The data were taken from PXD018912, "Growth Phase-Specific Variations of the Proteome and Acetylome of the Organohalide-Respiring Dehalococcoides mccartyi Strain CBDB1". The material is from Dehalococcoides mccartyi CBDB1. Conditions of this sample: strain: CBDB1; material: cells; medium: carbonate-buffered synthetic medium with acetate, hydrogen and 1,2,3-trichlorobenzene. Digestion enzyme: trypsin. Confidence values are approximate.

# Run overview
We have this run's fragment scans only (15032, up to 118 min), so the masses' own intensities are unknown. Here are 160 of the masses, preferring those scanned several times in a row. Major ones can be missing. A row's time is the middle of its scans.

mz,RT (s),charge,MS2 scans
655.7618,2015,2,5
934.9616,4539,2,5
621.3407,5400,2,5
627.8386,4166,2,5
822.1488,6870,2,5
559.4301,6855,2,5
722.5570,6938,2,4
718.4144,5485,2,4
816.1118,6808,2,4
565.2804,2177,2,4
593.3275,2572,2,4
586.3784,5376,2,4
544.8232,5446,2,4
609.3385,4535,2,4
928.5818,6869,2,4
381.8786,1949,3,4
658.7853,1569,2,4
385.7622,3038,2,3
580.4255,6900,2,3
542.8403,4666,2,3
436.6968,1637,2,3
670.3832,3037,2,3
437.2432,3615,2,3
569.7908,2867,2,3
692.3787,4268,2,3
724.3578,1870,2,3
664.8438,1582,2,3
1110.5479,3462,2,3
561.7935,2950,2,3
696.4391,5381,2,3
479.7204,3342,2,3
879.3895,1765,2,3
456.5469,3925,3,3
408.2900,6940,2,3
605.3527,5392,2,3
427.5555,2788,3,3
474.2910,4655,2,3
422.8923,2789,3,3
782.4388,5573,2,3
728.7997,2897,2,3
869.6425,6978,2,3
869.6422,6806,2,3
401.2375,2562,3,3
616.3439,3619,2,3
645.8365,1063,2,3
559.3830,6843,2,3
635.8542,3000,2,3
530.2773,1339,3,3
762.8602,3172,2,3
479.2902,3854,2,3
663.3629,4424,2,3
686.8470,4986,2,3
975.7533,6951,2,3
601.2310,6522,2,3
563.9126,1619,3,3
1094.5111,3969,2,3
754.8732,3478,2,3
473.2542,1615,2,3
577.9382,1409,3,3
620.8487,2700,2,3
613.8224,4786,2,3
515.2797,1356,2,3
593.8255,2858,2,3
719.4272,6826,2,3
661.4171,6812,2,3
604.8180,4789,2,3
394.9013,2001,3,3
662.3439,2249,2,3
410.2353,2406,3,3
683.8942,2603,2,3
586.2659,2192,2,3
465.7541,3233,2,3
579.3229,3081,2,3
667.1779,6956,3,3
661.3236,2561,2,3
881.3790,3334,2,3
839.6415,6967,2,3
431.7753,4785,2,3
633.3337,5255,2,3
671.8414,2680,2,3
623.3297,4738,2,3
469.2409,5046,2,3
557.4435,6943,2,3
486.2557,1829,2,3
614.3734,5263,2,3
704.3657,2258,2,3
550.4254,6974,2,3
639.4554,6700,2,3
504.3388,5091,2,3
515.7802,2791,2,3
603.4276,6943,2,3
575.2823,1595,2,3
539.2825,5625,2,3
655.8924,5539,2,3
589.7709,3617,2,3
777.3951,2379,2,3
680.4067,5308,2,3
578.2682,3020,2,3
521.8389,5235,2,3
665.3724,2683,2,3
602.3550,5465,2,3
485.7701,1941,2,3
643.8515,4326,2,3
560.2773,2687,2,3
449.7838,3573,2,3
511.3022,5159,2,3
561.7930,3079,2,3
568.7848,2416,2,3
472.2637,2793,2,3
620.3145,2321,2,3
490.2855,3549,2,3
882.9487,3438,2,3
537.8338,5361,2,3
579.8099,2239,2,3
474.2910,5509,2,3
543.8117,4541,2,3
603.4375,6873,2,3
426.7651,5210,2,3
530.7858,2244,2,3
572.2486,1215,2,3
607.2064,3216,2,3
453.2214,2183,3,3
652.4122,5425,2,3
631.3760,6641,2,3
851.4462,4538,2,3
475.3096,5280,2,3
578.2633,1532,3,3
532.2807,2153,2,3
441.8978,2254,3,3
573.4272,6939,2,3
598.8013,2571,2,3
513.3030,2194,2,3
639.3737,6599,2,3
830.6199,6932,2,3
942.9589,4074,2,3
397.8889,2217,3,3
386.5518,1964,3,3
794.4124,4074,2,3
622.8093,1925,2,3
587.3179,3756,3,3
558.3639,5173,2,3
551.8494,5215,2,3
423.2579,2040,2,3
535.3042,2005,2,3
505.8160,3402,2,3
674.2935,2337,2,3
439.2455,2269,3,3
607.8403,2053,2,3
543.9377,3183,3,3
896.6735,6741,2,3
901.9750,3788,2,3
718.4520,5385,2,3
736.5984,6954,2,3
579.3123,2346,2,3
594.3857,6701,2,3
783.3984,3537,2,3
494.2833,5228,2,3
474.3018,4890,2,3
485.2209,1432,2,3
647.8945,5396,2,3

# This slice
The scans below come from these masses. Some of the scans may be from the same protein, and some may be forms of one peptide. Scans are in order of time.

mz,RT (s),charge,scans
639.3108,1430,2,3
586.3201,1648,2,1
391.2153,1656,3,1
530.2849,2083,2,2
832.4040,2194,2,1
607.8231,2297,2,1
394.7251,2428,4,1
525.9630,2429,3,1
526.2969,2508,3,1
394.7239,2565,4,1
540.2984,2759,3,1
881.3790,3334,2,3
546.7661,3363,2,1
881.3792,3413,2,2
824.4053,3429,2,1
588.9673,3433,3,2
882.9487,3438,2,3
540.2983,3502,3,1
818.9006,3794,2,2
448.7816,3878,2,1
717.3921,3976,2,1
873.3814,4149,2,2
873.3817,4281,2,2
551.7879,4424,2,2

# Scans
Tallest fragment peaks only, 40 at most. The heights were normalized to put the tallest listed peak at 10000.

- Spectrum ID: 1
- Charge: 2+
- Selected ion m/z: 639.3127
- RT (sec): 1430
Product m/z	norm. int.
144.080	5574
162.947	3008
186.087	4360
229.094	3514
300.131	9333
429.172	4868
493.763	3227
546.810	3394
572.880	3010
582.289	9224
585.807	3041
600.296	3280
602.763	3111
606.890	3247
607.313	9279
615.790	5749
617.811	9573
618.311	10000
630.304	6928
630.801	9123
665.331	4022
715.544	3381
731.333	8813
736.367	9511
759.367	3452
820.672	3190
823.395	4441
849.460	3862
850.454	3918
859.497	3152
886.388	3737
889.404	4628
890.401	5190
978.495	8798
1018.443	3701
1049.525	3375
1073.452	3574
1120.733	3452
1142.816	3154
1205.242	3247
Fragment matches:
ion	m/z
y(5)	665.331
y(6) +A	736.367
y(7) +L	849.460
y(8) +E	978.495
y(9) +A	1049.525
y(10)²⁺ +N	582.289
b(2) +[Carbamyl]-AN	229.094
b(3) +A	300.131
b(4) +E	429.172
p-CH4SO²⁺	607.313
p-H2O²⁺	630.304
p-NH3²⁺	630.801
Candidates:
1. [Carbamyl]-ANAELANEM[Oxidation]KK: probable, 90%

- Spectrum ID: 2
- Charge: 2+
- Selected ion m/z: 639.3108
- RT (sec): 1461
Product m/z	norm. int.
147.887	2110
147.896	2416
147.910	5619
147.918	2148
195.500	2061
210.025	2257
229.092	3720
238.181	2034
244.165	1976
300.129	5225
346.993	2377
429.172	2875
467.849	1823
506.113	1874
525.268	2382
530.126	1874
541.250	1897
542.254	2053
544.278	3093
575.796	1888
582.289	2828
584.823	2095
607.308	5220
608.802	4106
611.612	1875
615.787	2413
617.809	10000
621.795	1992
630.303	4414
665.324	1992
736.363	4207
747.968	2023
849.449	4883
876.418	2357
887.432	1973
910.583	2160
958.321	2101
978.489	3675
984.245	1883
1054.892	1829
The same precursor as scan 1. The peaks in common include scan 1's b(2), b(3), b(4), y(5), y(6), y(7), y(8) and y(10)²⁺.
Fragment matches:
ion	m/z
y(5)	665.324
y(6) +A	736.363
y(7) +L	849.449
y(8) +E	978.489
y(9)²⁺ +A	525.268
y(10)²⁺ +N	582.289
b(2) +[Carbamyl]-AN	229.092
b(3) +A	300.129
b(4) +E	429.172
b(5) +L	542.254
p-CH4SO²⁺	607.308
p-H2O²⁺	630.303
Candidates:
1. [Carbamyl]-ANAELANEM[Oxidation]KK: probable, 90%

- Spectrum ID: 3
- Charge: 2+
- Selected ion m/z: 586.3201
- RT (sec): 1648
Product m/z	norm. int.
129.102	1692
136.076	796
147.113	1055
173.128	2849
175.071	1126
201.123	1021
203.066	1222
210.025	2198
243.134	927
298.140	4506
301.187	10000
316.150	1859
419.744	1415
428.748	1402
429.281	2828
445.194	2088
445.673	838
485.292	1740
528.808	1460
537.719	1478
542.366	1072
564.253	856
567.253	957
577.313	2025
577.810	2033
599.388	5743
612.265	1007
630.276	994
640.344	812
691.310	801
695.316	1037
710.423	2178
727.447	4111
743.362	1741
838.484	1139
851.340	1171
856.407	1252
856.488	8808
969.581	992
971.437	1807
Fragment matches:
ion	m/z
y(1) +K	147.113
y(3) +PG	301.187
y(4) +K	429.281
y(5) +L	542.366
y(6) +G	599.388
y(7) +Q	727.447
y(8) +E	856.488
y(8)²⁺	428.748
y(9) +I	969.581
y(9)²⁺	485.292
y(10)²⁺ +S	528.808
b(2) +DS	203.066
b(3) +I	316.150
b(4) +E	445.194
b(6) +QG	630.276
b(7) +L	743.362
y(1)-H2O	129.102
y(7)-NH3	710.423
y(8)-H2O	838.484
y(8)-H2O²⁺	419.744
b(3)-H2O	298.140
b(6)-H2O	612.265
a(2)	175.071
p-H2O²⁺	577.313
p-NH3²⁺	577.810
int SI-CO	173.128
int SI	201.123
int IE	243.134
Candidates:
1. DSIEQGLKPGK: secure, 99%

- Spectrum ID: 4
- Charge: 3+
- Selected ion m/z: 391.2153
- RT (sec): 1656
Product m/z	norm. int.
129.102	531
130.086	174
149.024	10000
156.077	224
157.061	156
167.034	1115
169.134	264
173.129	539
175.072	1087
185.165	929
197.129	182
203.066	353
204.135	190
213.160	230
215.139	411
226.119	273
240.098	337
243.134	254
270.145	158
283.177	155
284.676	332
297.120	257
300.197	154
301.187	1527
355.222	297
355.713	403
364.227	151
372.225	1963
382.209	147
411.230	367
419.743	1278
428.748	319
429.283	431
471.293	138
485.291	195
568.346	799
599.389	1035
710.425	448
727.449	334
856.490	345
Same neutral mass as scan 3, at another charge and at about the same time. Recurring here: that scan's b(2), y(3), y(4), y(6), y(7), y(8), y(8)²⁺ and y(9)²⁺.
Fragment matches:
ion	m/z
y(2) +GK	204.135
y(3) +P	301.187
y(4) +K	429.283
y(6) +GL	599.389
y(6)²⁺	300.197
y(7) +Q	727.449
y(7)²⁺	364.227
y(8) +E	856.490
y(8)²⁺	428.748
y(9)²⁺ +I	485.291
b(2) +DS	203.066
y(1)-H2O	129.102
y(1)-NH3	130.086
y(3)-H2O	283.177
y(7)-NH3	710.425
y(7)-NH3²⁺	355.713
y(8)-H2O²⁺	419.743
a(2)	175.072
Candidates:
1. DSIEQGLKPGK: secure, 99%

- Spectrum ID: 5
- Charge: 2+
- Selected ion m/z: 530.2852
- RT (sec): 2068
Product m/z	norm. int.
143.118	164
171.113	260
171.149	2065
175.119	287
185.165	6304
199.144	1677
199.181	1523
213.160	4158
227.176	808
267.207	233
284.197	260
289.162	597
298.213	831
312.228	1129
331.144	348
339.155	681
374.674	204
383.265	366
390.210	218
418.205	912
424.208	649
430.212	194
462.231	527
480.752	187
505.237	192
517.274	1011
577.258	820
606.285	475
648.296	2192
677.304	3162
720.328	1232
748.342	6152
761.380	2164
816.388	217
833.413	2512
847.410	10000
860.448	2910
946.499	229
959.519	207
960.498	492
Fragment matches:
ion	m/z
y(1) +R	175.119
y(3) +GG	289.162
y(4) +E	418.205
y(5) +V	517.274
y(6) +C[Carbamidomethyl]	677.304
y(6)²⁺	339.155
y(7) +A	748.342
y(7)²⁺	374.674
y(8) +V	847.410
y(8)²⁺	424.208
y(9) +I	960.498
y(9)²⁺	480.752
b(2) +VI	213.160
b(3) +V	312.228
b(4) +A	383.265
a(2)	185.165
int VA-CO	143.118
int VA	171.113
int IVA	284.197
int VAC[Carbamidomethyl]	331.144
int VAC[Carbamidomethyl]V	430.212
Candidates:
1. VIVAC[Carbamidomethyl]VEGGR: secure, 99%
Likely interfering peptide: VVVLADSAER (2+, m/z 529.80): b(2) 199.144, b(3) 298.213, y(4) 462.231, y(5) 577.258, y(6) 648.296, y(7) 761.380, y(8) 860.448, y(9) 959.519

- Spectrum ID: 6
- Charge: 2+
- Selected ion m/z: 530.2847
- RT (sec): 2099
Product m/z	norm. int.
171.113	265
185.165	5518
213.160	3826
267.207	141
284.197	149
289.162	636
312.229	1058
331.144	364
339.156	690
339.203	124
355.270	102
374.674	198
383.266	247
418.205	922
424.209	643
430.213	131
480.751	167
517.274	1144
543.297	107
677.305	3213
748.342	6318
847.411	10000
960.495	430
Same precursor as scan 5. The peaks in common include scan 5's y(6), y(6)²⁺, y(7), y(7)²⁺, y(8), y(8)²⁺, y(9) and y(9)²⁺.
Fragment matches:
ion	m/z
y(3) +GGR	289.162
y(4) +E	418.205
y(5) +V	517.274
y(6) +C[Carbamidomethyl]	677.305
y(6)²⁺	339.156
y(7) +A	748.342
y(7)²⁺	374.674
y(8) +V	847.411
y(8)²⁺	424.209
y(9) +I	960.495
y(9)²⁺	480.751
b(2) +VI	213.160
b(3) +V	312.229
b(4) +A	383.266
b(5) +C[Carbamidomethyl]	543.297
a(2)	185.165
a(4)	355.270
int VA	171.113
int IVA	284.197
int VAC[Carbamidomethyl]	331.144
int VAC[Carbamidomethyl]V	430.213
Candidates:
1. VIVAC[Carbamidomethyl]VEGGR: secure, 99%

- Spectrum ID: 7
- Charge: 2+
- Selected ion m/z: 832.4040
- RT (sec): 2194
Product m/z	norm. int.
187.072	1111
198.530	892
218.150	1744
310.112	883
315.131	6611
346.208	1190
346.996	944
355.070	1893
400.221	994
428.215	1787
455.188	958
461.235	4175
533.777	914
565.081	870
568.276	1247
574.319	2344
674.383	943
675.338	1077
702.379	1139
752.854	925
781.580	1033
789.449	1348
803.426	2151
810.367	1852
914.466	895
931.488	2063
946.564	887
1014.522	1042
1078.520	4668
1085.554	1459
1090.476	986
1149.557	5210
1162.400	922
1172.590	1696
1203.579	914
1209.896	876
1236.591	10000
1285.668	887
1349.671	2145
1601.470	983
Fragment matches:
ion	m/z
y(2) +AK	218.150
y(3) +Q	346.208
y(4) +D	461.235
y(5) +L	574.319
y(6) +Q	702.379
y(7) +T	803.426
y(8) +Q	931.488
y(9) +M[Oxidation]	1078.520
y(10) +A	1149.557
y(11) +S	1236.591
y(12) +L	1349.671
y(12)²⁺	675.338
b(2) +AD	187.072
b(3) +Q	315.131
b(4) +L	428.215
b(10)	1090.476
b(11) +L	1203.579
y(8)-NH3	914.466
y(9)-CH4SO	1014.522
y(10)-CH4SO	1085.554
y(11)-CH4SO	1172.590
y(12)-CH4SO	1285.668
b(6)-H2O	568.276
a(4)	400.221
Candidates:
1. ADQLSAM[Oxidation]QTQLDQAK: secure, 99%

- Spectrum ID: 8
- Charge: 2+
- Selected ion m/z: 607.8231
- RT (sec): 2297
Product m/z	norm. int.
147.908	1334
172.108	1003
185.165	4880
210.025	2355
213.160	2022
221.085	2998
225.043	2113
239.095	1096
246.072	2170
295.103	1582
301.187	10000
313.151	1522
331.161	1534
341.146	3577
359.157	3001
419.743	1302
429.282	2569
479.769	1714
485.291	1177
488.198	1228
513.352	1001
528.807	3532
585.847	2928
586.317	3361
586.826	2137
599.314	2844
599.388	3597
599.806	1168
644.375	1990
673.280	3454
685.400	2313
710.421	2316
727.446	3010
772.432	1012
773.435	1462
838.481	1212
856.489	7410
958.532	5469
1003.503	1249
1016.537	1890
Compared with scan 3, the neutral mass is about 43.01 Da heavier. Recurring here: scan 3's y(3), y(4), y(6), y(7), y(8), y(9)²⁺ and y(10)²⁺. Shifted by that mass: that scan's b(2) to 246.072, b(3) to 359.157, b(4) to 488.198, b(6) to 673.280.
Fragment matches:
ion	m/z
y(3) +PGK	301.187
y(4) +K	429.282
y(6) +GL	599.388
y(7) +Q	727.446
y(8) +E	856.489
y(9)²⁺ +I	485.291
y(10)²⁺ +S	528.807
b(2) +[Carbamyl]-DS	246.072
b(3) +I	359.157
b(4) +E	488.198
b(6) +QG	673.280
y(7)-NH3	710.421
y(8)-H2O	838.481
y(8)-H2O²⁺	419.743
b(3)-H2O	341.146
a(3)	331.161
p-NH3²⁺	599.314
Candidates:
1. [Carbamyl]-DSIEQGLKPGK: probable, 85%

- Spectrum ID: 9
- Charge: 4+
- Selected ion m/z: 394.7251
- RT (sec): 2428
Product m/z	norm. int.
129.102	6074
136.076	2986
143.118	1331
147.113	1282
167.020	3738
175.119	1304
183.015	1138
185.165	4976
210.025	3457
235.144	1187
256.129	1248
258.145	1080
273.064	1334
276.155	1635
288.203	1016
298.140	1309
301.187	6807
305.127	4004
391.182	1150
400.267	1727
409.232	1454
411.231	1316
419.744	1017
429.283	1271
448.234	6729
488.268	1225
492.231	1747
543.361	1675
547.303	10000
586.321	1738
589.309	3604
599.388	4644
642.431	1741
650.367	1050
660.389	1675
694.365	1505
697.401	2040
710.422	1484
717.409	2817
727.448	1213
Against scan 3, this peptide measures about 404.25 Da heavier. Recurring here: that scan's y(1), y(3), y(4), y(6) and y(7).
Fragment matches:
ion	m/z
y(1) +K	147.113
y(3) +PG	301.187
y(4) +K	429.283
y(6) +GL	599.388
y(7) +Q	727.448
y(11)²⁺	586.321
y(12)²⁺ +K	650.367
y(13)³⁺ +Y	488.268
y(1)-H2O	129.102
y(7)-NH3	710.422
y(8)-H2O²⁺	419.744
immonium Y	136.076
Candidates:
1. IYKDSIEQGLKPGK: secure, 99%

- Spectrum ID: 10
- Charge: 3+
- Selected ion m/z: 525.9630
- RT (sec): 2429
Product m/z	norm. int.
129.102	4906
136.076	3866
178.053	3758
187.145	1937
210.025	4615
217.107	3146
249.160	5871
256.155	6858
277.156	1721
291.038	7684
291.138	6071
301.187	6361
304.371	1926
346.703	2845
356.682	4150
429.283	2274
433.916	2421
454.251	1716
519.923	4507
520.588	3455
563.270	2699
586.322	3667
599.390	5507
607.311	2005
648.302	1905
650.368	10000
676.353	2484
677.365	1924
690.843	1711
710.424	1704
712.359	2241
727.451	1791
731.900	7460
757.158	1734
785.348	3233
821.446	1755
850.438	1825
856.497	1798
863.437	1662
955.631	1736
The same neutral mass as scan 9, in a different charge state and at about the same time. Recurring here: that scan's y(3), y(4), y(6), y(7), y(11)²⁺ and y(12)²⁺.
Fragment matches:
ion	m/z
y(3) +PGK	301.187
y(4) +K	429.283
y(6) +GL	599.390
y(7) +Q	727.451
y(8) +E	856.497
y(11)²⁺ +DSI	586.322
y(12)²⁺ +K	650.368
y(12)³⁺	433.916
y(13)²⁺ +Y	731.900
b(2) +IY	277.156
b(5) +KDS	607.311
y(1)-H2O	129.102
y(7)-NH3	710.424
a(2)	249.160
immonium Y	136.076
Candidates:
1. IYKDSIEQGLKPGK: secure, 99%

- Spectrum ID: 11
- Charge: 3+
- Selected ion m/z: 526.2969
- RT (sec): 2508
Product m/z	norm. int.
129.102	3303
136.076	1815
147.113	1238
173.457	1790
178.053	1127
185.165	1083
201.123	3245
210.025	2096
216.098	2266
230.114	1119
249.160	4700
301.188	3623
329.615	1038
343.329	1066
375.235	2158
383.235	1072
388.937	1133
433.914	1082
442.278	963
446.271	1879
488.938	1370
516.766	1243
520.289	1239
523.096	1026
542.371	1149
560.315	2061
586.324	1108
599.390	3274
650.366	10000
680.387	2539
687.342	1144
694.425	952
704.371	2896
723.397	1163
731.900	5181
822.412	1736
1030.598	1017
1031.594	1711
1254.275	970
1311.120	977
Fragment matches:
ion	m/z
y(1) +K	147.113
y(3) +PG	301.188
y(5) +LK	542.371
y(6) +G	599.390
y(11)²⁺	586.324
y(12)²⁺ +K	650.366
y(12)³⁺	433.914
y(13)²⁺ +Y	731.900
y(1)-H2O	129.102
a(2)	249.160
p-NH3³⁺	520.289
int SI	201.123
immonium Y	136.076
Candidates:
1. IYKDSIEQGLKPGK via the M+1 peak: secure, 99%

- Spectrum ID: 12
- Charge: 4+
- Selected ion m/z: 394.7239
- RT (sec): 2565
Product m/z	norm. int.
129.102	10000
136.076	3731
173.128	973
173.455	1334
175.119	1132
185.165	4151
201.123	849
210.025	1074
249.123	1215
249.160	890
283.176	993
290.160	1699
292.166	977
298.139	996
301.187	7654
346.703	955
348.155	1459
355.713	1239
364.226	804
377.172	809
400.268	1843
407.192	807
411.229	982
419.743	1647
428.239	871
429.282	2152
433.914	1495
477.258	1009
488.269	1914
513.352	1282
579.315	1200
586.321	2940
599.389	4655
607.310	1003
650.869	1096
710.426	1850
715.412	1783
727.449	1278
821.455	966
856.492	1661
Same neutral mass as scan 10, in a different charge state, but 2 min later. Recurring here: that scan's b(5), y(3), y(4), y(6), y(7), y(8), y(11)²⁺ and y(12)³⁺.
Fragment matches:
ion	m/z
y(3) +PGK	301.187
y(4) +K	429.282
y(6) +GL	599.389
y(7) +Q	727.449
y(7)²⁺	364.226
y(8) +E	856.492
y(11)²⁺ +DSI	586.321
y(12)³⁺ +K	433.914
y(13)³⁺ +Y	488.269
b(5)	607.310
b(13)³⁺	477.258
y(1)-H2O	129.102
y(3)-H2O	283.176
y(7)-NH3	710.426
y(7)-NH3²⁺	355.713
y(8)-H2O²⁺	419.743
a(2)	249.160
a(5)	579.315
int SI-CO	173.128
int SI	201.123
int YK	292.166
int YKD	407.192
immonium Y	136.076
Candidates:
1. IYKDSIEQGLKPGK: secure, 99%

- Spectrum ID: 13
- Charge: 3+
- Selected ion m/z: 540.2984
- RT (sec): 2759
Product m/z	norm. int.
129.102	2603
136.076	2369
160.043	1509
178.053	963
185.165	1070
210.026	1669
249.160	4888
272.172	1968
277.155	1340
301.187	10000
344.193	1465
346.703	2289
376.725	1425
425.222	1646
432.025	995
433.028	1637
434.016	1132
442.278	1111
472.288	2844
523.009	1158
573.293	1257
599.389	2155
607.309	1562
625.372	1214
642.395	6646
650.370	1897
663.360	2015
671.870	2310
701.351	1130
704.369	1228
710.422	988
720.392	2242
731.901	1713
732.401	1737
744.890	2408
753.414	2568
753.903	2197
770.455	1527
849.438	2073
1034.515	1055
Compared with scan 9, this peptide measures about 43.00 Da heavier. Shared peaks include that scan's y(3). Moved by the same mass, divided by the ion's charge: that scan's y(4) to 472.288, y(6) to 642.395, y(7) to 770.455, y(12)²⁺ to 671.870.
Fragment matches:
ion	m/z
y(3) +PGK	301.187
y(4) +K[Carbamyl]	472.288
y(6) +GL	642.395
y(7) +Q	770.455
y(12)²⁺	671.870
b(2) +IY	277.155
b(5) +KDS	607.309
b(6) +I	720.392
b(7) +E	849.438
b(7)²⁺	425.222
b(9) +QG	1034.515
y(1)-H2O	129.102
y(6)-NH3	625.372
y(12)-NH3²⁺	663.360
y(13)-NH3²⁺	744.890
a(2)	249.160
immonium Y	136.076
Candidates:
1. IYKDSIEQGLK[Carbamyl]PGK: probable, 85%

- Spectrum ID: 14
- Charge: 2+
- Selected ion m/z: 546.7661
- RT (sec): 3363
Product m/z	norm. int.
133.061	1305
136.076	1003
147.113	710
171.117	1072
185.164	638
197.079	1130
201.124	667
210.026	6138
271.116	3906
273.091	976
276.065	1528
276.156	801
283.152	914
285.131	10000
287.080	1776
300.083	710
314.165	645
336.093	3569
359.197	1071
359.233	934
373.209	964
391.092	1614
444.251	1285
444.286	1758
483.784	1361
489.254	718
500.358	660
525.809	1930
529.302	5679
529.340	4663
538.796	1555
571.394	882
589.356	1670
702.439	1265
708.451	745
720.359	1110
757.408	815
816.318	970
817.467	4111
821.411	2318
Fragment matches:
ion	m/z
y(1) +K	147.113
y(2) +E	276.156
y(5) +SLI	589.356
y(6) +L	702.439
y(7) +D	817.467
y(8)²⁺ +C[Carbamidomethyl]	489.254
b(2) +DC[Carbamidomethyl]	276.065
b(3) +D	391.092
Candidates:
1. DC[Carbamidomethyl]DLSLIEK: secure, 99%

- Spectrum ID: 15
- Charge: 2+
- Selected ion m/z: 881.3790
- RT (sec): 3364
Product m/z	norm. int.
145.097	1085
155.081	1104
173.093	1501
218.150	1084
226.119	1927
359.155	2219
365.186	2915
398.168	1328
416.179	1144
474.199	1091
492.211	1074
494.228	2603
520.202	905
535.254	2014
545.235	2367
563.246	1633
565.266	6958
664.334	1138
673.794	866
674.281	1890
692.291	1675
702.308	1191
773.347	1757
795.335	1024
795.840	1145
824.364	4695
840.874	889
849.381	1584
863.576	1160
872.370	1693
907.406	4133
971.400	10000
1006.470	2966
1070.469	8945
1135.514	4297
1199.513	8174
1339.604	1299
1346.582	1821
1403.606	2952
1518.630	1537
Fragment matches:
ion	m/z
y(2) +AK	218.150
y(3) +M[Oxidation]	365.186
y(4) +E	494.228
y(5) +A	565.266
y(6) +V	664.334
y(7) +C[Carbamidomethyl]	824.364
y(8) +M[Oxidation]	971.400
y(9) +V	1070.469
y(10) +E	1199.513
y(11) +F	1346.582
y(11)²⁺	673.794
y(12) +G	1403.606
y(12)²⁺	702.308
y(13) +D	1518.630
y(14)²⁺ +A	795.335
b(2) +AT	173.093
b(4) +AD	359.155
b(5) +G	416.179
b(6) +F	563.246
b(7) +E	692.291
y(8)-CH4SO	907.406
y(9)-CH4SO	1006.470
y(10)-CH4SO	1135.514
y(12)-CH4SO	1339.604
b(2)-H2O	155.081
b(3)-H2O	226.119
b(5)-H2O	398.168
b(6)-H2O	545.235
b(7)-H2O	674.281
b(8)-H2O	773.347
a(2)	145.097
a(6)	535.254
p-CH4SO²⁺	849.381
p-H2O²⁺	872.370
y(14)²⁺ isotope	795.840
Candidates:
1. ATADGFEVM[Oxidation]C[Carbamidomethyl]VAEM[Oxidation]AK: secure, 99%

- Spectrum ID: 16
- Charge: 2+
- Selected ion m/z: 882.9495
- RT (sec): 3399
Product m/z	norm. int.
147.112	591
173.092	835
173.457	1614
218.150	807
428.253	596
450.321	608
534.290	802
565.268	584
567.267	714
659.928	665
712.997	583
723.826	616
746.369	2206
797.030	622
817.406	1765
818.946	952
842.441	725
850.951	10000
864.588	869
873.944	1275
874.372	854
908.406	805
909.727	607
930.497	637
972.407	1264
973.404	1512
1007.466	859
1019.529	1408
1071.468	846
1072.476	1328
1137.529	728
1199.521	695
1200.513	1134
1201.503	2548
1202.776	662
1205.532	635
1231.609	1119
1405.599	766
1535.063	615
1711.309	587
Fragment matches:
ion	m/z
y(1) +K	147.112
y(2) +A	218.150
y(5) +TSQ	534.290
y(7) +PD	746.369
y(8) +A	817.406
y(9) +L	930.497
b(4)	428.253
b(9)	1019.529
b(11) +PD	1231.609
p-CH4SO²⁺	850.951
p-H2O²⁺	873.944
Candidates:
1. KADIIM[Oxidation]M[Oxidation]LAPDTSQAK: uncertain, 45%
2. KADLIM[Oxidation]M[Oxidation]LAPDTSQAK: uncertain, 45%
The sequence fits with Ile and with Leu.

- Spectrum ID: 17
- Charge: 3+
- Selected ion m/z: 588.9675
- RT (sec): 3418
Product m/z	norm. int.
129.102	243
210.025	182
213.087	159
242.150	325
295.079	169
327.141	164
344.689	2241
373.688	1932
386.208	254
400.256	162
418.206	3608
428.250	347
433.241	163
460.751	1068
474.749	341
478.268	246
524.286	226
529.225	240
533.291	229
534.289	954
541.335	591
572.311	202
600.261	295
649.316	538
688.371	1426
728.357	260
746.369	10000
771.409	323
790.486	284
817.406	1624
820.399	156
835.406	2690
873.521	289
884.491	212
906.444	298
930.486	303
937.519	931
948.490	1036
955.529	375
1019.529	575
Fragment matches:
ion	m/z
y(4)	433.241
y(5) +T	534.289
y(6) +D	649.316
y(7) +P	746.369
y(7)²⁺	373.688
y(8) +A	817.406
y(9) +L	930.486
b(4)	428.250
b(5) +I	541.335
b(6) +M[Oxidation]	688.371
b(6)²⁺	344.689
b(7) +M[Oxidation]	835.406
b(7)²⁺	418.206
b(8) +L	948.490
b(8)²⁺	474.749
b(9) +A	1019.529
y(1)-H2O	129.102
y(7)-H2O	728.357
b(7)-CH4SO	771.409
b(8)-CH4SO	884.491
b(9)-CH4SO	955.529
a(4)	400.256
int PD	213.087
int M[Oxidation]M[Oxidation]	295.079
int PDTSQ	529.225
int PDTSQA	600.261
Candidates:
1. KADIIM[Oxidation]M[Oxidation]LAPDTSQAK: uncertain, 50%
2. KADLIM[Oxidation]M[Oxidation]LAPDTSQAK: uncertain, 50%
The sequence fits with Ile and with Leu.

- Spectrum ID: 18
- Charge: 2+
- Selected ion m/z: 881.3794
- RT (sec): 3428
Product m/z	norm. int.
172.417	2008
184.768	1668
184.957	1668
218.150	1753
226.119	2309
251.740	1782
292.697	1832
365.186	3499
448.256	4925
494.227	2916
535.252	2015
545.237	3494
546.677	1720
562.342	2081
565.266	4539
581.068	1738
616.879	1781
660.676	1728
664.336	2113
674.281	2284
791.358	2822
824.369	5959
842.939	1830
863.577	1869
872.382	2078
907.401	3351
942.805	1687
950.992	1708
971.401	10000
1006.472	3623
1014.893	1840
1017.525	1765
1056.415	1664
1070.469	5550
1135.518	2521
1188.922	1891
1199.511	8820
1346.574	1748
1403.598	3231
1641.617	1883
The same precursor as scan 15. Recurring here: scan 15's y(5), y(6), y(7), y(8), y(9), y(10), y(11) and y(12).
Fragment matches:
ion	m/z
y(2) +AK	218.150
y(3) +M[Oxidation]	365.186
y(4) +E	494.227
y(5) +A	565.266
y(6) +V	664.336
y(7) +C[Carbamidomethyl]	824.369
y(8) +M[Oxidation]	971.401
y(9) +V	1070.469
y(10) +E	1199.511
y(11) +F	1346.574
y(12) +G	1403.598
b(8)	791.358
y(8)-CH4SO	907.401
y(9)-CH4SO	1006.472
y(10)-CH4SO	1135.518
b(3)-H2O	226.119
b(6)-H2O	545.237
b(7)-H2O	674.281
p-H2O²⁺	872.382
Candidates:
1. ATADGFEVM[Oxidation]C[Carbamidomethyl]VAEM[Oxidation]AK: secure, 99%

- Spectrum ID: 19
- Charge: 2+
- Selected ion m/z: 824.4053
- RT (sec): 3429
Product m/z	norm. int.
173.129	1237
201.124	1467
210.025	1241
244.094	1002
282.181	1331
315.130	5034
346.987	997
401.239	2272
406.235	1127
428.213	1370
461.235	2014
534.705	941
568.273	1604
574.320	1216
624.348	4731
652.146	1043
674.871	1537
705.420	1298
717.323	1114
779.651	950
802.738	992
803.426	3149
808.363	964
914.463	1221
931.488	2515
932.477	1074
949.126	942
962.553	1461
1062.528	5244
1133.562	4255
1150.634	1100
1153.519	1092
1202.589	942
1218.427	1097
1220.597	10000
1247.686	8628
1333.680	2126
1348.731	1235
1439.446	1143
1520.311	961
Relative to scan 7, this peptide measures about 16.00 Da lighter. The peaks in common include that scan's b(3), b(4), y(4), y(5), y(7) and y(8). Shifted by that mass: scan 7's y(9) to 1062.528, y(10) to 1133.562, y(11) to 1220.597, y(12) to 1333.680.
Fragment matches:
ion	m/z
y(4)	461.235
y(5) +L	574.320
y(7) +TQ	803.426
y(8) +Q	931.488
y(9) +M	1062.528
y(10) +A	1133.562
y(11) +S	1220.597
y(12) +L	1333.680
b(3) +ADQ	315.130
b(4) +L	428.213
b(7) +SAM	717.323
y(2)-NH3	201.124
y(8)-NH3	914.463
y(11)-H2O	1202.589
b(6)-H2O	568.273
int DQ	244.094
Candidates:
1. ADQLSAMQTQLDQAK: secure, 99%
Likely interfering peptide: ISVTPTSGTVGTSITVK (2+, m/z 824.46): b(4) 401.239, y(10) 962.553, y(12) 1150.634, y(13) 1247.686, y(14) 1348.731

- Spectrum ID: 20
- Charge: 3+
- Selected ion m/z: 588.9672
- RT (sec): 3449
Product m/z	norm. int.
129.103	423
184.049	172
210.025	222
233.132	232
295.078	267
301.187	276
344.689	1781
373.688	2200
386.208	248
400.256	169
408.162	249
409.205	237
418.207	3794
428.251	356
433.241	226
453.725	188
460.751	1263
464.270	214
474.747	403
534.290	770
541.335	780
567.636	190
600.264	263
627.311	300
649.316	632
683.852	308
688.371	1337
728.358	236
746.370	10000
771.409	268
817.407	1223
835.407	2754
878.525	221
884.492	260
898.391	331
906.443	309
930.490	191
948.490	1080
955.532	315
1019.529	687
Fragment matches:
ion	m/z
y(4)	433.241
y(5) +T	534.290
y(6) +D	649.316
y(7) +P	746.370
y(7)²⁺	373.688
y(8) +A	817.407
y(8)²⁺	409.205
y(9) +L	930.490
b(4)	428.251
b(5) +I	541.335
b(6) +M[Oxidation]	688.371
b(6)²⁺	344.689
b(7) +M[Oxidation]	835.407
b(7)²⁺	418.207
b(8) +L	948.490
b(8)²⁺	474.747
b(9) +A	1019.529
y(1)-H2O	129.103
y(7)-H2O	728.358
b(7)-CH4SO	771.409
b(8)-CH4SO	884.492
b(9)-CH4SO	955.532
a(4)	400.256
p-CH4SO³⁺	567.636
int M[Oxidation]M[Oxidation]	295.078
int IM[Oxidation]M[Oxidation]	408.162
int PDTSQA	600.264
Candidates:
1. KADIIM[Oxidation]M[Oxidation]LAPDTSQAK: uncertain, 50%
2. KADLIM[Oxidation]M[Oxidation]LAPDTSQAK: uncertain, 50%
The sequence fits with Ile and with Leu.

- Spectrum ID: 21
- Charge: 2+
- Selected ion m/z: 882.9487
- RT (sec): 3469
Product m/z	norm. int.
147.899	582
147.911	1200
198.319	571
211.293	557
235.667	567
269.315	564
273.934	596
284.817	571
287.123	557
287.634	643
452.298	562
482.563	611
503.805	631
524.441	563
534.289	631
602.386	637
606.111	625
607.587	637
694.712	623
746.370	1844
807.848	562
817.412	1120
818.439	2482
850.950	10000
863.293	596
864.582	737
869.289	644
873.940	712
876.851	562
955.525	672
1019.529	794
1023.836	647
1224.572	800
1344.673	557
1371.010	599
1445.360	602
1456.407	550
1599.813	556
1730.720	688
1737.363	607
Fragment matches:
ion	m/z
y(5)	534.289
y(7) +PD	746.370
y(8) +A	817.412
y(11) +M[Oxidation]M[Oxidation]L	1224.572
b(9)	1019.529
b(9)-CH4SO	955.525
p-CH4SO²⁺	850.950
p-H2O²⁺	873.940
Candidates:
1. KADIIM[Oxidation]M[Oxidation]LAPDTSQAK: uncertain, 45%
2. KADLIM[Oxidation]M[Oxidation]LAPDTSQAK: uncertain, 45%
The sequence fits with Ile and with Leu.

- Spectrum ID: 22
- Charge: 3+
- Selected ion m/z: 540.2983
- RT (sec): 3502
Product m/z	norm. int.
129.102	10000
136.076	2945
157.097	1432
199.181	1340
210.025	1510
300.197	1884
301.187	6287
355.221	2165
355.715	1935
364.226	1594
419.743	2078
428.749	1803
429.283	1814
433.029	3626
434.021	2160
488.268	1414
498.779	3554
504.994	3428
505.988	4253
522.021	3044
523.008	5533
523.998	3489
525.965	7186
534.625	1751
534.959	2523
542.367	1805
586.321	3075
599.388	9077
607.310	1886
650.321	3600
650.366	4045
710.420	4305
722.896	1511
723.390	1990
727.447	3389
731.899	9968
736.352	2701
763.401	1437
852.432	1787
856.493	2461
Compared with scan 9, the neutral mass is about 43.00 Da heavier. The peaks in common include that scan's y(3), y(4), y(6), y(7), y(11)²⁺, y(12)²⁺ and y(13)³⁺.
Fragment matches:
ion	m/z
y(3) +PGK	301.187
y(4) +K	429.283
y(5) +L	542.367
y(6) +G	599.388
y(6)²⁺	300.197
y(7) +Q	727.447
y(7)²⁺	364.226
y(8) +E	856.493
y(8)²⁺	428.749
y(11)²⁺ +DSI	586.321
y(12)²⁺ +K	650.366
y(13)²⁺ +Y	731.899
y(13)³⁺	488.268
b(1) +[Carbamyl]-I	157.097
b(5)	650.321
b(6) +I	763.401
y(7)-NH3	710.420
y(7)-NH3²⁺	355.715
y(8)-H2O²⁺	419.743
y(13)-H2O²⁺	722.896
y(13)-NH3²⁺	723.390
a(1)	129.102
p-NH3³⁺	534.625
immonium Y	136.076
p-NH3³⁺ isotope	534.959
Candidates:
1. [Carbamyl]-IYKDSIEQGLKPGK: probable, 85%

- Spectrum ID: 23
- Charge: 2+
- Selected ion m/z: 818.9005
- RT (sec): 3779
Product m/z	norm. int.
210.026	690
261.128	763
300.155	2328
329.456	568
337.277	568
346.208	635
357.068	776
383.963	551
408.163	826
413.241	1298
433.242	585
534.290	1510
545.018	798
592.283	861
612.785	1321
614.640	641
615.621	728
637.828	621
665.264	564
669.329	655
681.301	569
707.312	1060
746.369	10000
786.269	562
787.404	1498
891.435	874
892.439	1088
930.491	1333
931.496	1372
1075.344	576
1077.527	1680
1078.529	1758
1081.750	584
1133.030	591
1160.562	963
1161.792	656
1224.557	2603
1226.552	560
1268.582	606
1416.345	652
Fragment matches:
ion	m/z
y(3) +QAK	346.208
y(4) +S	433.242
y(5) +T	534.290
y(7) +PD	746.369
y(9) +LA	930.491
y(10) +M[Oxidation]	1077.527
y(11) +M[Oxidation]	1224.557
y(11)²⁺	612.785
y(12)²⁺ +I	669.329
b(3) +ADI	300.155
b(4) +I	413.241
b(6) +M[Oxidation]M[Oxidation]	707.312
b(8) +LA	891.435
y(11)-CH4SO	1160.562
int IM[Oxidation]	261.128
int IM[Oxidation]M[Oxidation]	408.163
y(9) isotope	931.496
y(10) isotope	1078.529
Candidates:
1. ADIIM[Oxidation]M[Oxidation]LAPDTSQAK: uncertain, 50%
2. ADLIM[Oxidation]M[Oxidation]LAPDTSQAK: uncertain, 50%
The sequence fits with Ile and with Leu.

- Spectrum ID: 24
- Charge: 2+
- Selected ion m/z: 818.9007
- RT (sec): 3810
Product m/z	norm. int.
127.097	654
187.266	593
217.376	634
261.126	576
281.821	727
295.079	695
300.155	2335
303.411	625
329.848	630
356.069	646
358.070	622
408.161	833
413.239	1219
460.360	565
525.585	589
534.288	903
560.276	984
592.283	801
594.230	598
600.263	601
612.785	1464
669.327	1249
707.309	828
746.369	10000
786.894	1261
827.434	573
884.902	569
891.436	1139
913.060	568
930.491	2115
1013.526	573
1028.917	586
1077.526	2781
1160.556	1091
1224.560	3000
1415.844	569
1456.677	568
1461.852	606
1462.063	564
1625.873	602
Fragment matches:
ion	m/z
y(5)	534.288
y(7) +PD	746.369
y(9) +LA	930.491
y(10) +M[Oxidation]	1077.526
y(11) +M[Oxidation]	1224.560
y(11)²⁺	612.785
y(12)²⁺ +I	669.327
b(3) +ADI	300.155
b(4) +I	413.239
b(5) +M[Oxidation]	560.276
b(6) +M[Oxidation]	707.309
b(8) +LA	891.436
y(10)-CH4SO	1013.526
y(11)-CH4SO	1160.556
b(8)-CH4SO	827.434
int IM[Oxidation]	261.126
int M[Oxidation]M[Oxidation]	295.079
int IM[Oxidation]M[Oxidation]	408.161
int PDTSQA	600.263
Candidates:
1. ADIIM[Oxidation]M[Oxidation]LAPDTSQAK: uncertain, 45%
2. ADLIM[Oxidation]M[Oxidation]LAPDTSQAK: uncertain, 45%
The sequence fits with Ile and with Leu.

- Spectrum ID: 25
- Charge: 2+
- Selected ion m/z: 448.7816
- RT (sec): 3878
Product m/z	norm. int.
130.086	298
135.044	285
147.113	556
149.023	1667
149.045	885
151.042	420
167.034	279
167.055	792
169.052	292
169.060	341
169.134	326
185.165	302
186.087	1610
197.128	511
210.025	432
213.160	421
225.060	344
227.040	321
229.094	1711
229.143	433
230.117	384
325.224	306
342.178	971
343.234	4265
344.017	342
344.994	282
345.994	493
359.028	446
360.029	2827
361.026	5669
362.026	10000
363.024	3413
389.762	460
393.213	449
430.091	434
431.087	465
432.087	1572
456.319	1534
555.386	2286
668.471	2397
Fragment matches:
ion	m/z
y(1) +K	147.113
y(3) +PV	343.234
y(4) +I	456.319
y(5) +V	555.386
y(6) +I	668.471
b(2) +[Carbamyl]-GQ	229.094
b(3) +I	342.178
y(1)-NH3	130.086
y(3)-H2O	325.224
Candidates:
1. [Carbamyl]-GQIVIPVK: probable, 85%

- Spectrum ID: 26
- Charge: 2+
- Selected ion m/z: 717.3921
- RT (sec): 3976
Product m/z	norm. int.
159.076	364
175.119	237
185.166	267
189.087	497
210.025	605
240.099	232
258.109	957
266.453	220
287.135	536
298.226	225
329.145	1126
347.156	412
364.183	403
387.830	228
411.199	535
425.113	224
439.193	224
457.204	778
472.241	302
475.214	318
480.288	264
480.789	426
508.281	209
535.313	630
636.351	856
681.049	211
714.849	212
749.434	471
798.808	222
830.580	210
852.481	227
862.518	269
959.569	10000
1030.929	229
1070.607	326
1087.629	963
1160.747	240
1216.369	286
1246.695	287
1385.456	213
Fragment matches:
ion	m/z
y(1) +R	175.119
y(5)	636.351
y(6) +L	749.434
y(7) +L	862.518
y(8) +P	959.569
y(8)²⁺	480.288
y(9) +Q	1087.629
b(2) +ST	189.087
b(4) +SA	347.156
b(5) +Q	475.214
y(9)-NH3	1070.607
y(9)-H2O²⁺	535.313
b(3)-H2O	258.109
b(4)-H2O	329.145
b(5)-H2O	457.204
int SA	159.076
int SAQ	287.135
Candidates:
1. STSAQPLLFNVTR: secure, 99%

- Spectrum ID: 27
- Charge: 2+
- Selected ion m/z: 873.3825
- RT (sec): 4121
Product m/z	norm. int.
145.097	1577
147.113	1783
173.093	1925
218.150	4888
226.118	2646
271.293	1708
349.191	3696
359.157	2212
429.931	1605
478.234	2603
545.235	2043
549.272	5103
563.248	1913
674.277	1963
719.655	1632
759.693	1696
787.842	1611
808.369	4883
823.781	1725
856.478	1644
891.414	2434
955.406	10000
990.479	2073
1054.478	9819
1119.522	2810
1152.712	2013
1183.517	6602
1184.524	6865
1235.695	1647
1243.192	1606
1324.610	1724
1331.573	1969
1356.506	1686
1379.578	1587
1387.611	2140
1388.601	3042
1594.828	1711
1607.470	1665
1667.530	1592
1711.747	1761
Against scan 15, this peptide measures about 15.99 Da lighter. The peaks in common include that scan's b(2), b(4), b(6) and y(2). Moved by the same mass: scan 15's y(3) to 349.191, y(4) to 478.234, y(5) to 549.272, y(7) to 808.369, y(8) to 955.406.
Fragment matches:
ion	m/z
y(1) +K	147.113
y(2) +A	218.150
y(3) +M	349.191
y(4) +E	478.234
y(5) +A	549.272
y(7) +C[Carbamidomethyl]V	808.369
y(8) +M[Oxidation]	955.406
y(9) +V	1054.478
y(10) +E	1183.517
y(12) +GF	1387.611
b(2) +AT	173.093
b(4) +AD	359.157
b(6) +GF	563.248
y(8)-CH4SO	891.414
y(9)-CH4SO	990.479
y(10)-CH4SO	1119.522
b(3)-H2O	226.118
b(6)-H2O	545.235
b(7)-H2O	674.277
b(13)-H2O	1379.578
a(2)	145.097
y(10) isotope	1184.524
Candidates:
1. ATADGFEVM[Oxidation]C[Carbamidomethyl]VAEMAK: secure, 99%

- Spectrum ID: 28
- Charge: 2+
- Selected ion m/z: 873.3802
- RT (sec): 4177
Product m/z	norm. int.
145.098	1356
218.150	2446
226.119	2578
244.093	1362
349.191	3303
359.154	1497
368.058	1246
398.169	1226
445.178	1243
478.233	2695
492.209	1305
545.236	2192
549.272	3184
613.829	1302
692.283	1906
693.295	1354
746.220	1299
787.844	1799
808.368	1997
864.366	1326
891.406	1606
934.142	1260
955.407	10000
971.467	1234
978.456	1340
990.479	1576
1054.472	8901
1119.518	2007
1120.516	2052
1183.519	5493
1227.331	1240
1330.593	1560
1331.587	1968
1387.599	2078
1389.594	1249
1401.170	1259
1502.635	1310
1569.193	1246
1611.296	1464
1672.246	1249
The same precursor as scan 27. Shared peaks include scan 27's y(3), y(4), y(5), y(7), y(8), y(9), y(10) and y(12).
Fragment matches:
ion	m/z
y(2) +AK	218.150
y(3) +M	349.191
y(4) +E	478.233
y(5) +A	549.272
y(7) +C[Carbamidomethyl]V	808.368
y(8) +M[Oxidation]	955.407
y(9) +V	1054.472
y(10) +E	1183.519
y(11) +F	1330.593
y(12) +G	1387.599
y(13) +D	1502.635
b(4)	359.154
b(7) +GFE	692.283
y(8)-CH4SO	891.406
y(9)-CH4SO	990.479
y(10)-CH4SO	1119.518
b(3)-H2O	226.119
b(5)-H2O	398.169
b(6)-H2O	545.236
a(2)	145.098
p-H2O²⁺	864.366
int ADG	244.093
y(10)-CH4SO isotope	1120.516
y(11) isotope	1331.587
Candidates:
1. ATADGFEVM[Oxidation]C[Carbamidomethyl]VAEMAK: secure, 99%

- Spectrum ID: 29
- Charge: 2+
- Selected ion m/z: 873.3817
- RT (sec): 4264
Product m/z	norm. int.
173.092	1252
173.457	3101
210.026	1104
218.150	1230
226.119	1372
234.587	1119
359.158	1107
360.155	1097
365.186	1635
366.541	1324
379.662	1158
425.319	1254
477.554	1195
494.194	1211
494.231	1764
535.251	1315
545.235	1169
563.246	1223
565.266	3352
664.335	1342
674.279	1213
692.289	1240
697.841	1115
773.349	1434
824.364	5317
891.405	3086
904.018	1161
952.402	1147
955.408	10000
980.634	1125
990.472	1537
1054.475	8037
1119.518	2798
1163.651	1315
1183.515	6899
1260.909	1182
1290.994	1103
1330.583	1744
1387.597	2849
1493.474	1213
The same precursor as scan 27, but 2 min later. A modification may sit on another residue here, which would move the fragments between the two sites. Recurring here: scan 27's b(2), b(4), b(6), y(2), y(8), y(9), y(10) and y(12).
Fragment matches:
ion	m/z
y(2) +AK	218.150
y(3) +M[Oxidation]	365.186
y(4) +E	494.231
y(5) +A	565.266
y(6) +V	664.335
y(7) +C[Carbamidomethyl]	824.364
y(8) +M	955.408
y(9) +V	1054.475
y(10) +E	1183.515
y(11) +F	1330.583
y(12) +G	1387.597
b(2) +AT	173.092
b(4) +AD	359.158
b(6) +GF	563.246
b(7) +E	692.289
y(8)-CH4SO	891.405
y(9)-CH4SO	990.472
y(10)-CH4SO	1119.518
b(3)-H2O	226.119
b(6)-H2O	545.235
b(7)-H2O	674.279
b(8)-H2O	773.349
a(6)	535.251
Candidates:
1. ATADGFEVMC[Carbamidomethyl]VAEM[Oxidation]AK: secure, 99%

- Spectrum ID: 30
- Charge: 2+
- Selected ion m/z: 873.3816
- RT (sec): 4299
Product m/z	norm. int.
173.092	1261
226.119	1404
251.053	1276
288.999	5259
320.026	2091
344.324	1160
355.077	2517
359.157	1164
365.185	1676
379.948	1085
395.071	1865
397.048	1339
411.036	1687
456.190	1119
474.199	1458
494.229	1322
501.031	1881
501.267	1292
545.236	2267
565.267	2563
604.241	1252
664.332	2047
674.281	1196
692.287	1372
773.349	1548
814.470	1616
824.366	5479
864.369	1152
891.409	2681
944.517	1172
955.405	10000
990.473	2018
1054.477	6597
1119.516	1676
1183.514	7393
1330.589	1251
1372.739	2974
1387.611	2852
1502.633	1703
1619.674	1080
The same precursor as scan 29. The peaks in common include that scan's y(5), y(6), y(7), y(8), y(9), y(10), y(11) and y(12).
Fragment matches:
ion	m/z
y(3) +M[Oxidation]AK	365.185
y(4) +E	494.229
y(5) +A	565.267
y(6) +V	664.332
y(7) +C[Carbamidomethyl]	824.366
y(8) +M	955.405
y(9) +V	1054.477
y(10) +E	1183.514
y(11) +F	1330.589
y(12) +G	1387.611
y(13) +D	1502.633
b(2) +AT	173.092
b(4) +AD	359.157
b(7) +GFE	692.287
y(5)-CH4SO	501.267
y(8)-CH4SO	891.409
y(9)-CH4SO	990.473
y(10)-CH4SO	1119.516
b(3)-H2O	226.119
b(6)-H2O	545.236
b(7)-H2O	674.281
b(8)-H2O	773.349
p-H2O²⁺	864.369
Candidates:
1. ATADGFEVMC[Carbamidomethyl]VAEM[Oxidation]AK: secure, 99%

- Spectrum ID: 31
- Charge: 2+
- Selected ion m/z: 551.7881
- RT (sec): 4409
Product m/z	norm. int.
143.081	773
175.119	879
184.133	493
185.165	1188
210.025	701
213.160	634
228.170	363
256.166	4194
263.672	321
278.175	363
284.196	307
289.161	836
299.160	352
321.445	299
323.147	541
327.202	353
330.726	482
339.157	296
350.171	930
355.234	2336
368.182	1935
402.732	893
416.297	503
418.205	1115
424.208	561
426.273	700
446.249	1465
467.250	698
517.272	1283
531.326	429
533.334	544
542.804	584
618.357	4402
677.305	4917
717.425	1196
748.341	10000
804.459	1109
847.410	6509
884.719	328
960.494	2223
Compared with scan 5, this peptide measures about 43.01 Da heavier. Recurring here: that scan's y(4), y(5), y(6), y(6)²⁺, y(7), y(8), y(8)²⁺ and y(9). Shifted by that mass: that scan's b(2) to 256.166, b(3) to 355.234, b(4) to 426.273.
Fragment matches:
ion	m/z
y(1) +R	175.119
y(3) +GG	289.161
y(4) +E	418.205
y(5) +V	517.272
y(6) +C[Carbamidomethyl]	677.305
y(6)²⁺	339.157
y(7) +A	748.341
y(8) +V	847.410
y(8)²⁺	424.208
y(9) +I	960.494
b(1) +[Carbamyl]-V	143.081
b(2) +I	256.166
b(3) +V	355.234
b(4) +A	426.273
a(2)	228.170
int IV-CO	185.165
int IV	213.160
int IVA	284.196
Candidates:
1. [Carbamyl]-VIVAC[Carbamidomethyl]VEGGR: probable, 85%

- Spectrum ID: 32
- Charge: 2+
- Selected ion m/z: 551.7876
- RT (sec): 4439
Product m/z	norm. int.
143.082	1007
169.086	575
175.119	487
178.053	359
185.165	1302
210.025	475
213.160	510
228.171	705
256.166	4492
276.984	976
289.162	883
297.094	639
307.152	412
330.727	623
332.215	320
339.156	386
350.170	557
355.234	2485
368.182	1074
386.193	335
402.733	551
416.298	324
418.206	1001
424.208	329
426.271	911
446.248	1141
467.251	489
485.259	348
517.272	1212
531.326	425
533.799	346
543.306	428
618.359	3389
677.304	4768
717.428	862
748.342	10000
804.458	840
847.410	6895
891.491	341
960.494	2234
The same precursor as scan 31. The peaks in common include scan 31's y(4), y(5), y(6), y(6)²⁺, y(7), y(8), y(8)²⁺ and y(9).
Fragment matches:
ion	m/z
y(1) +R	175.119
y(3) +GG	289.162
y(4) +E	418.206
y(5) +V	517.272
y(6) +C[Carbamidomethyl]	677.304
y(6)²⁺	339.156
y(7) +A	748.342
y(8) +V	847.410
y(8)²⁺	424.208
y(9) +I	960.494
b(1) +[Carbamyl]-V	143.082
b(2) +I	256.166
b(3) +V	355.234
b(4) +A	426.271
a(2)	228.171
int IV-CO	185.165
int IV	213.160
Candidates:
1. [Carbamyl]-VIVAC[Carbamidomethyl]VEGGR: probable, 85%

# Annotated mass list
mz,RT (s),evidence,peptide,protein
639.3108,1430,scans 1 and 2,[Carbamyl]-ANAELANEM[Oxidation]KK,"Transcriptional regulator, AbrB family (A0A916NWA8)"
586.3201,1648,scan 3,DSIEQGLKPGK,ilvC
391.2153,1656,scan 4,DSIEQGLKPGK,ilvC
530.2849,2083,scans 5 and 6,VIVAC[Carbamidomethyl]VEGGR,ilvC
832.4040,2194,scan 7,ADQLSAM[Oxidation]QTQLDQAK,"Transcriptional regulator, AbrB family (A0A916NWA8)"
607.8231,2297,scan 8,[Carbamyl]-DSIEQGLKPGK,ilvC
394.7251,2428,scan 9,IYKDSIEQGLKPGK,ilvC
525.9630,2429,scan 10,IYKDSIEQGLKPGK,ilvC
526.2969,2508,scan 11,IYKDSIEQGLKPGK via the M+1 peak,ilvC
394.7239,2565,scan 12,IYKDSIEQGLKPGK,ilvC
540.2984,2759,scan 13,IYKDSIEQGLK[Carbamyl]PGK,ilvC
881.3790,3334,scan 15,ATADGFEVM[Oxidation]C[Carbamidomethyl]VAEM[Oxidation]AK,ilvC
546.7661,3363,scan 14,DC[Carbamidomethyl]DLSLIEK,ilvC
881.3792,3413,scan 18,ATADGFEVM[Oxidation]C[Carbamidomethyl]VAEM[Oxidation]AK,ilvC
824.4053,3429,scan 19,ADQLSAMQTQLDQAK,"Transcriptional regulator, AbrB family (A0A916NWA8)"
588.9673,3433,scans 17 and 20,KADIIM[Oxidation]M[Oxidation]LAPDTSQAK (I or L uncertain),ilvC
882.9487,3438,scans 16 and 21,KADIIM[Oxidation]M[Oxidation]LAPDTSQAK (I or L uncertain),ilvC
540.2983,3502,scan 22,[Carbamyl]-IYKDSIEQGLKPGK,ilvC
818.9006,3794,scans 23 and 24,ADIIM[Oxidation]M[Oxidation]LAPDTSQAK (I or L uncertain),ilvC
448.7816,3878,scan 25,[Carbamyl]-GQIVIPVK,"Transcriptional regulator, AbrB family (A0A916NWA8)"
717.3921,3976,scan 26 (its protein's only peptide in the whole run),STSAQPLLFNVTR,prc (rests on one peptide)
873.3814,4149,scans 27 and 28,ATADGFEVM[Oxidation]C[Carbamidomethyl]VAEMAK,ilvC
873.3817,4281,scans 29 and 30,ATADGFEVMC[Carbamidomethyl]VAEM[Oxidation]AK,ilvC
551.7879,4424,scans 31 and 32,[Carbamyl]-VIVAC[Carbamidomethyl]VEGGR,ilvC

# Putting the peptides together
- Scans 1, 2, 7, 19 and 25: 3 peptides of Transcriptional regulator, AbrB family (cbdbA1710, A0A916NWA8). These scans cover residues 19-26, 55-69 and 75-85 of its 90 residues.
- Scans 3, 4, 5, 6, 8, 9, 10, 11, 12, 13, 14, 15, 16, 17, 18, 20, 21, 22, 23, 24, 27, 28, 29, 30, 31 and 32: 7 peptides of Ketol-acid reductoisomerase (NADP(+)) (ilvC, Q3ZXI2). These scans cover residues 9-17, 43-52 and 57-102 of its 332 residues.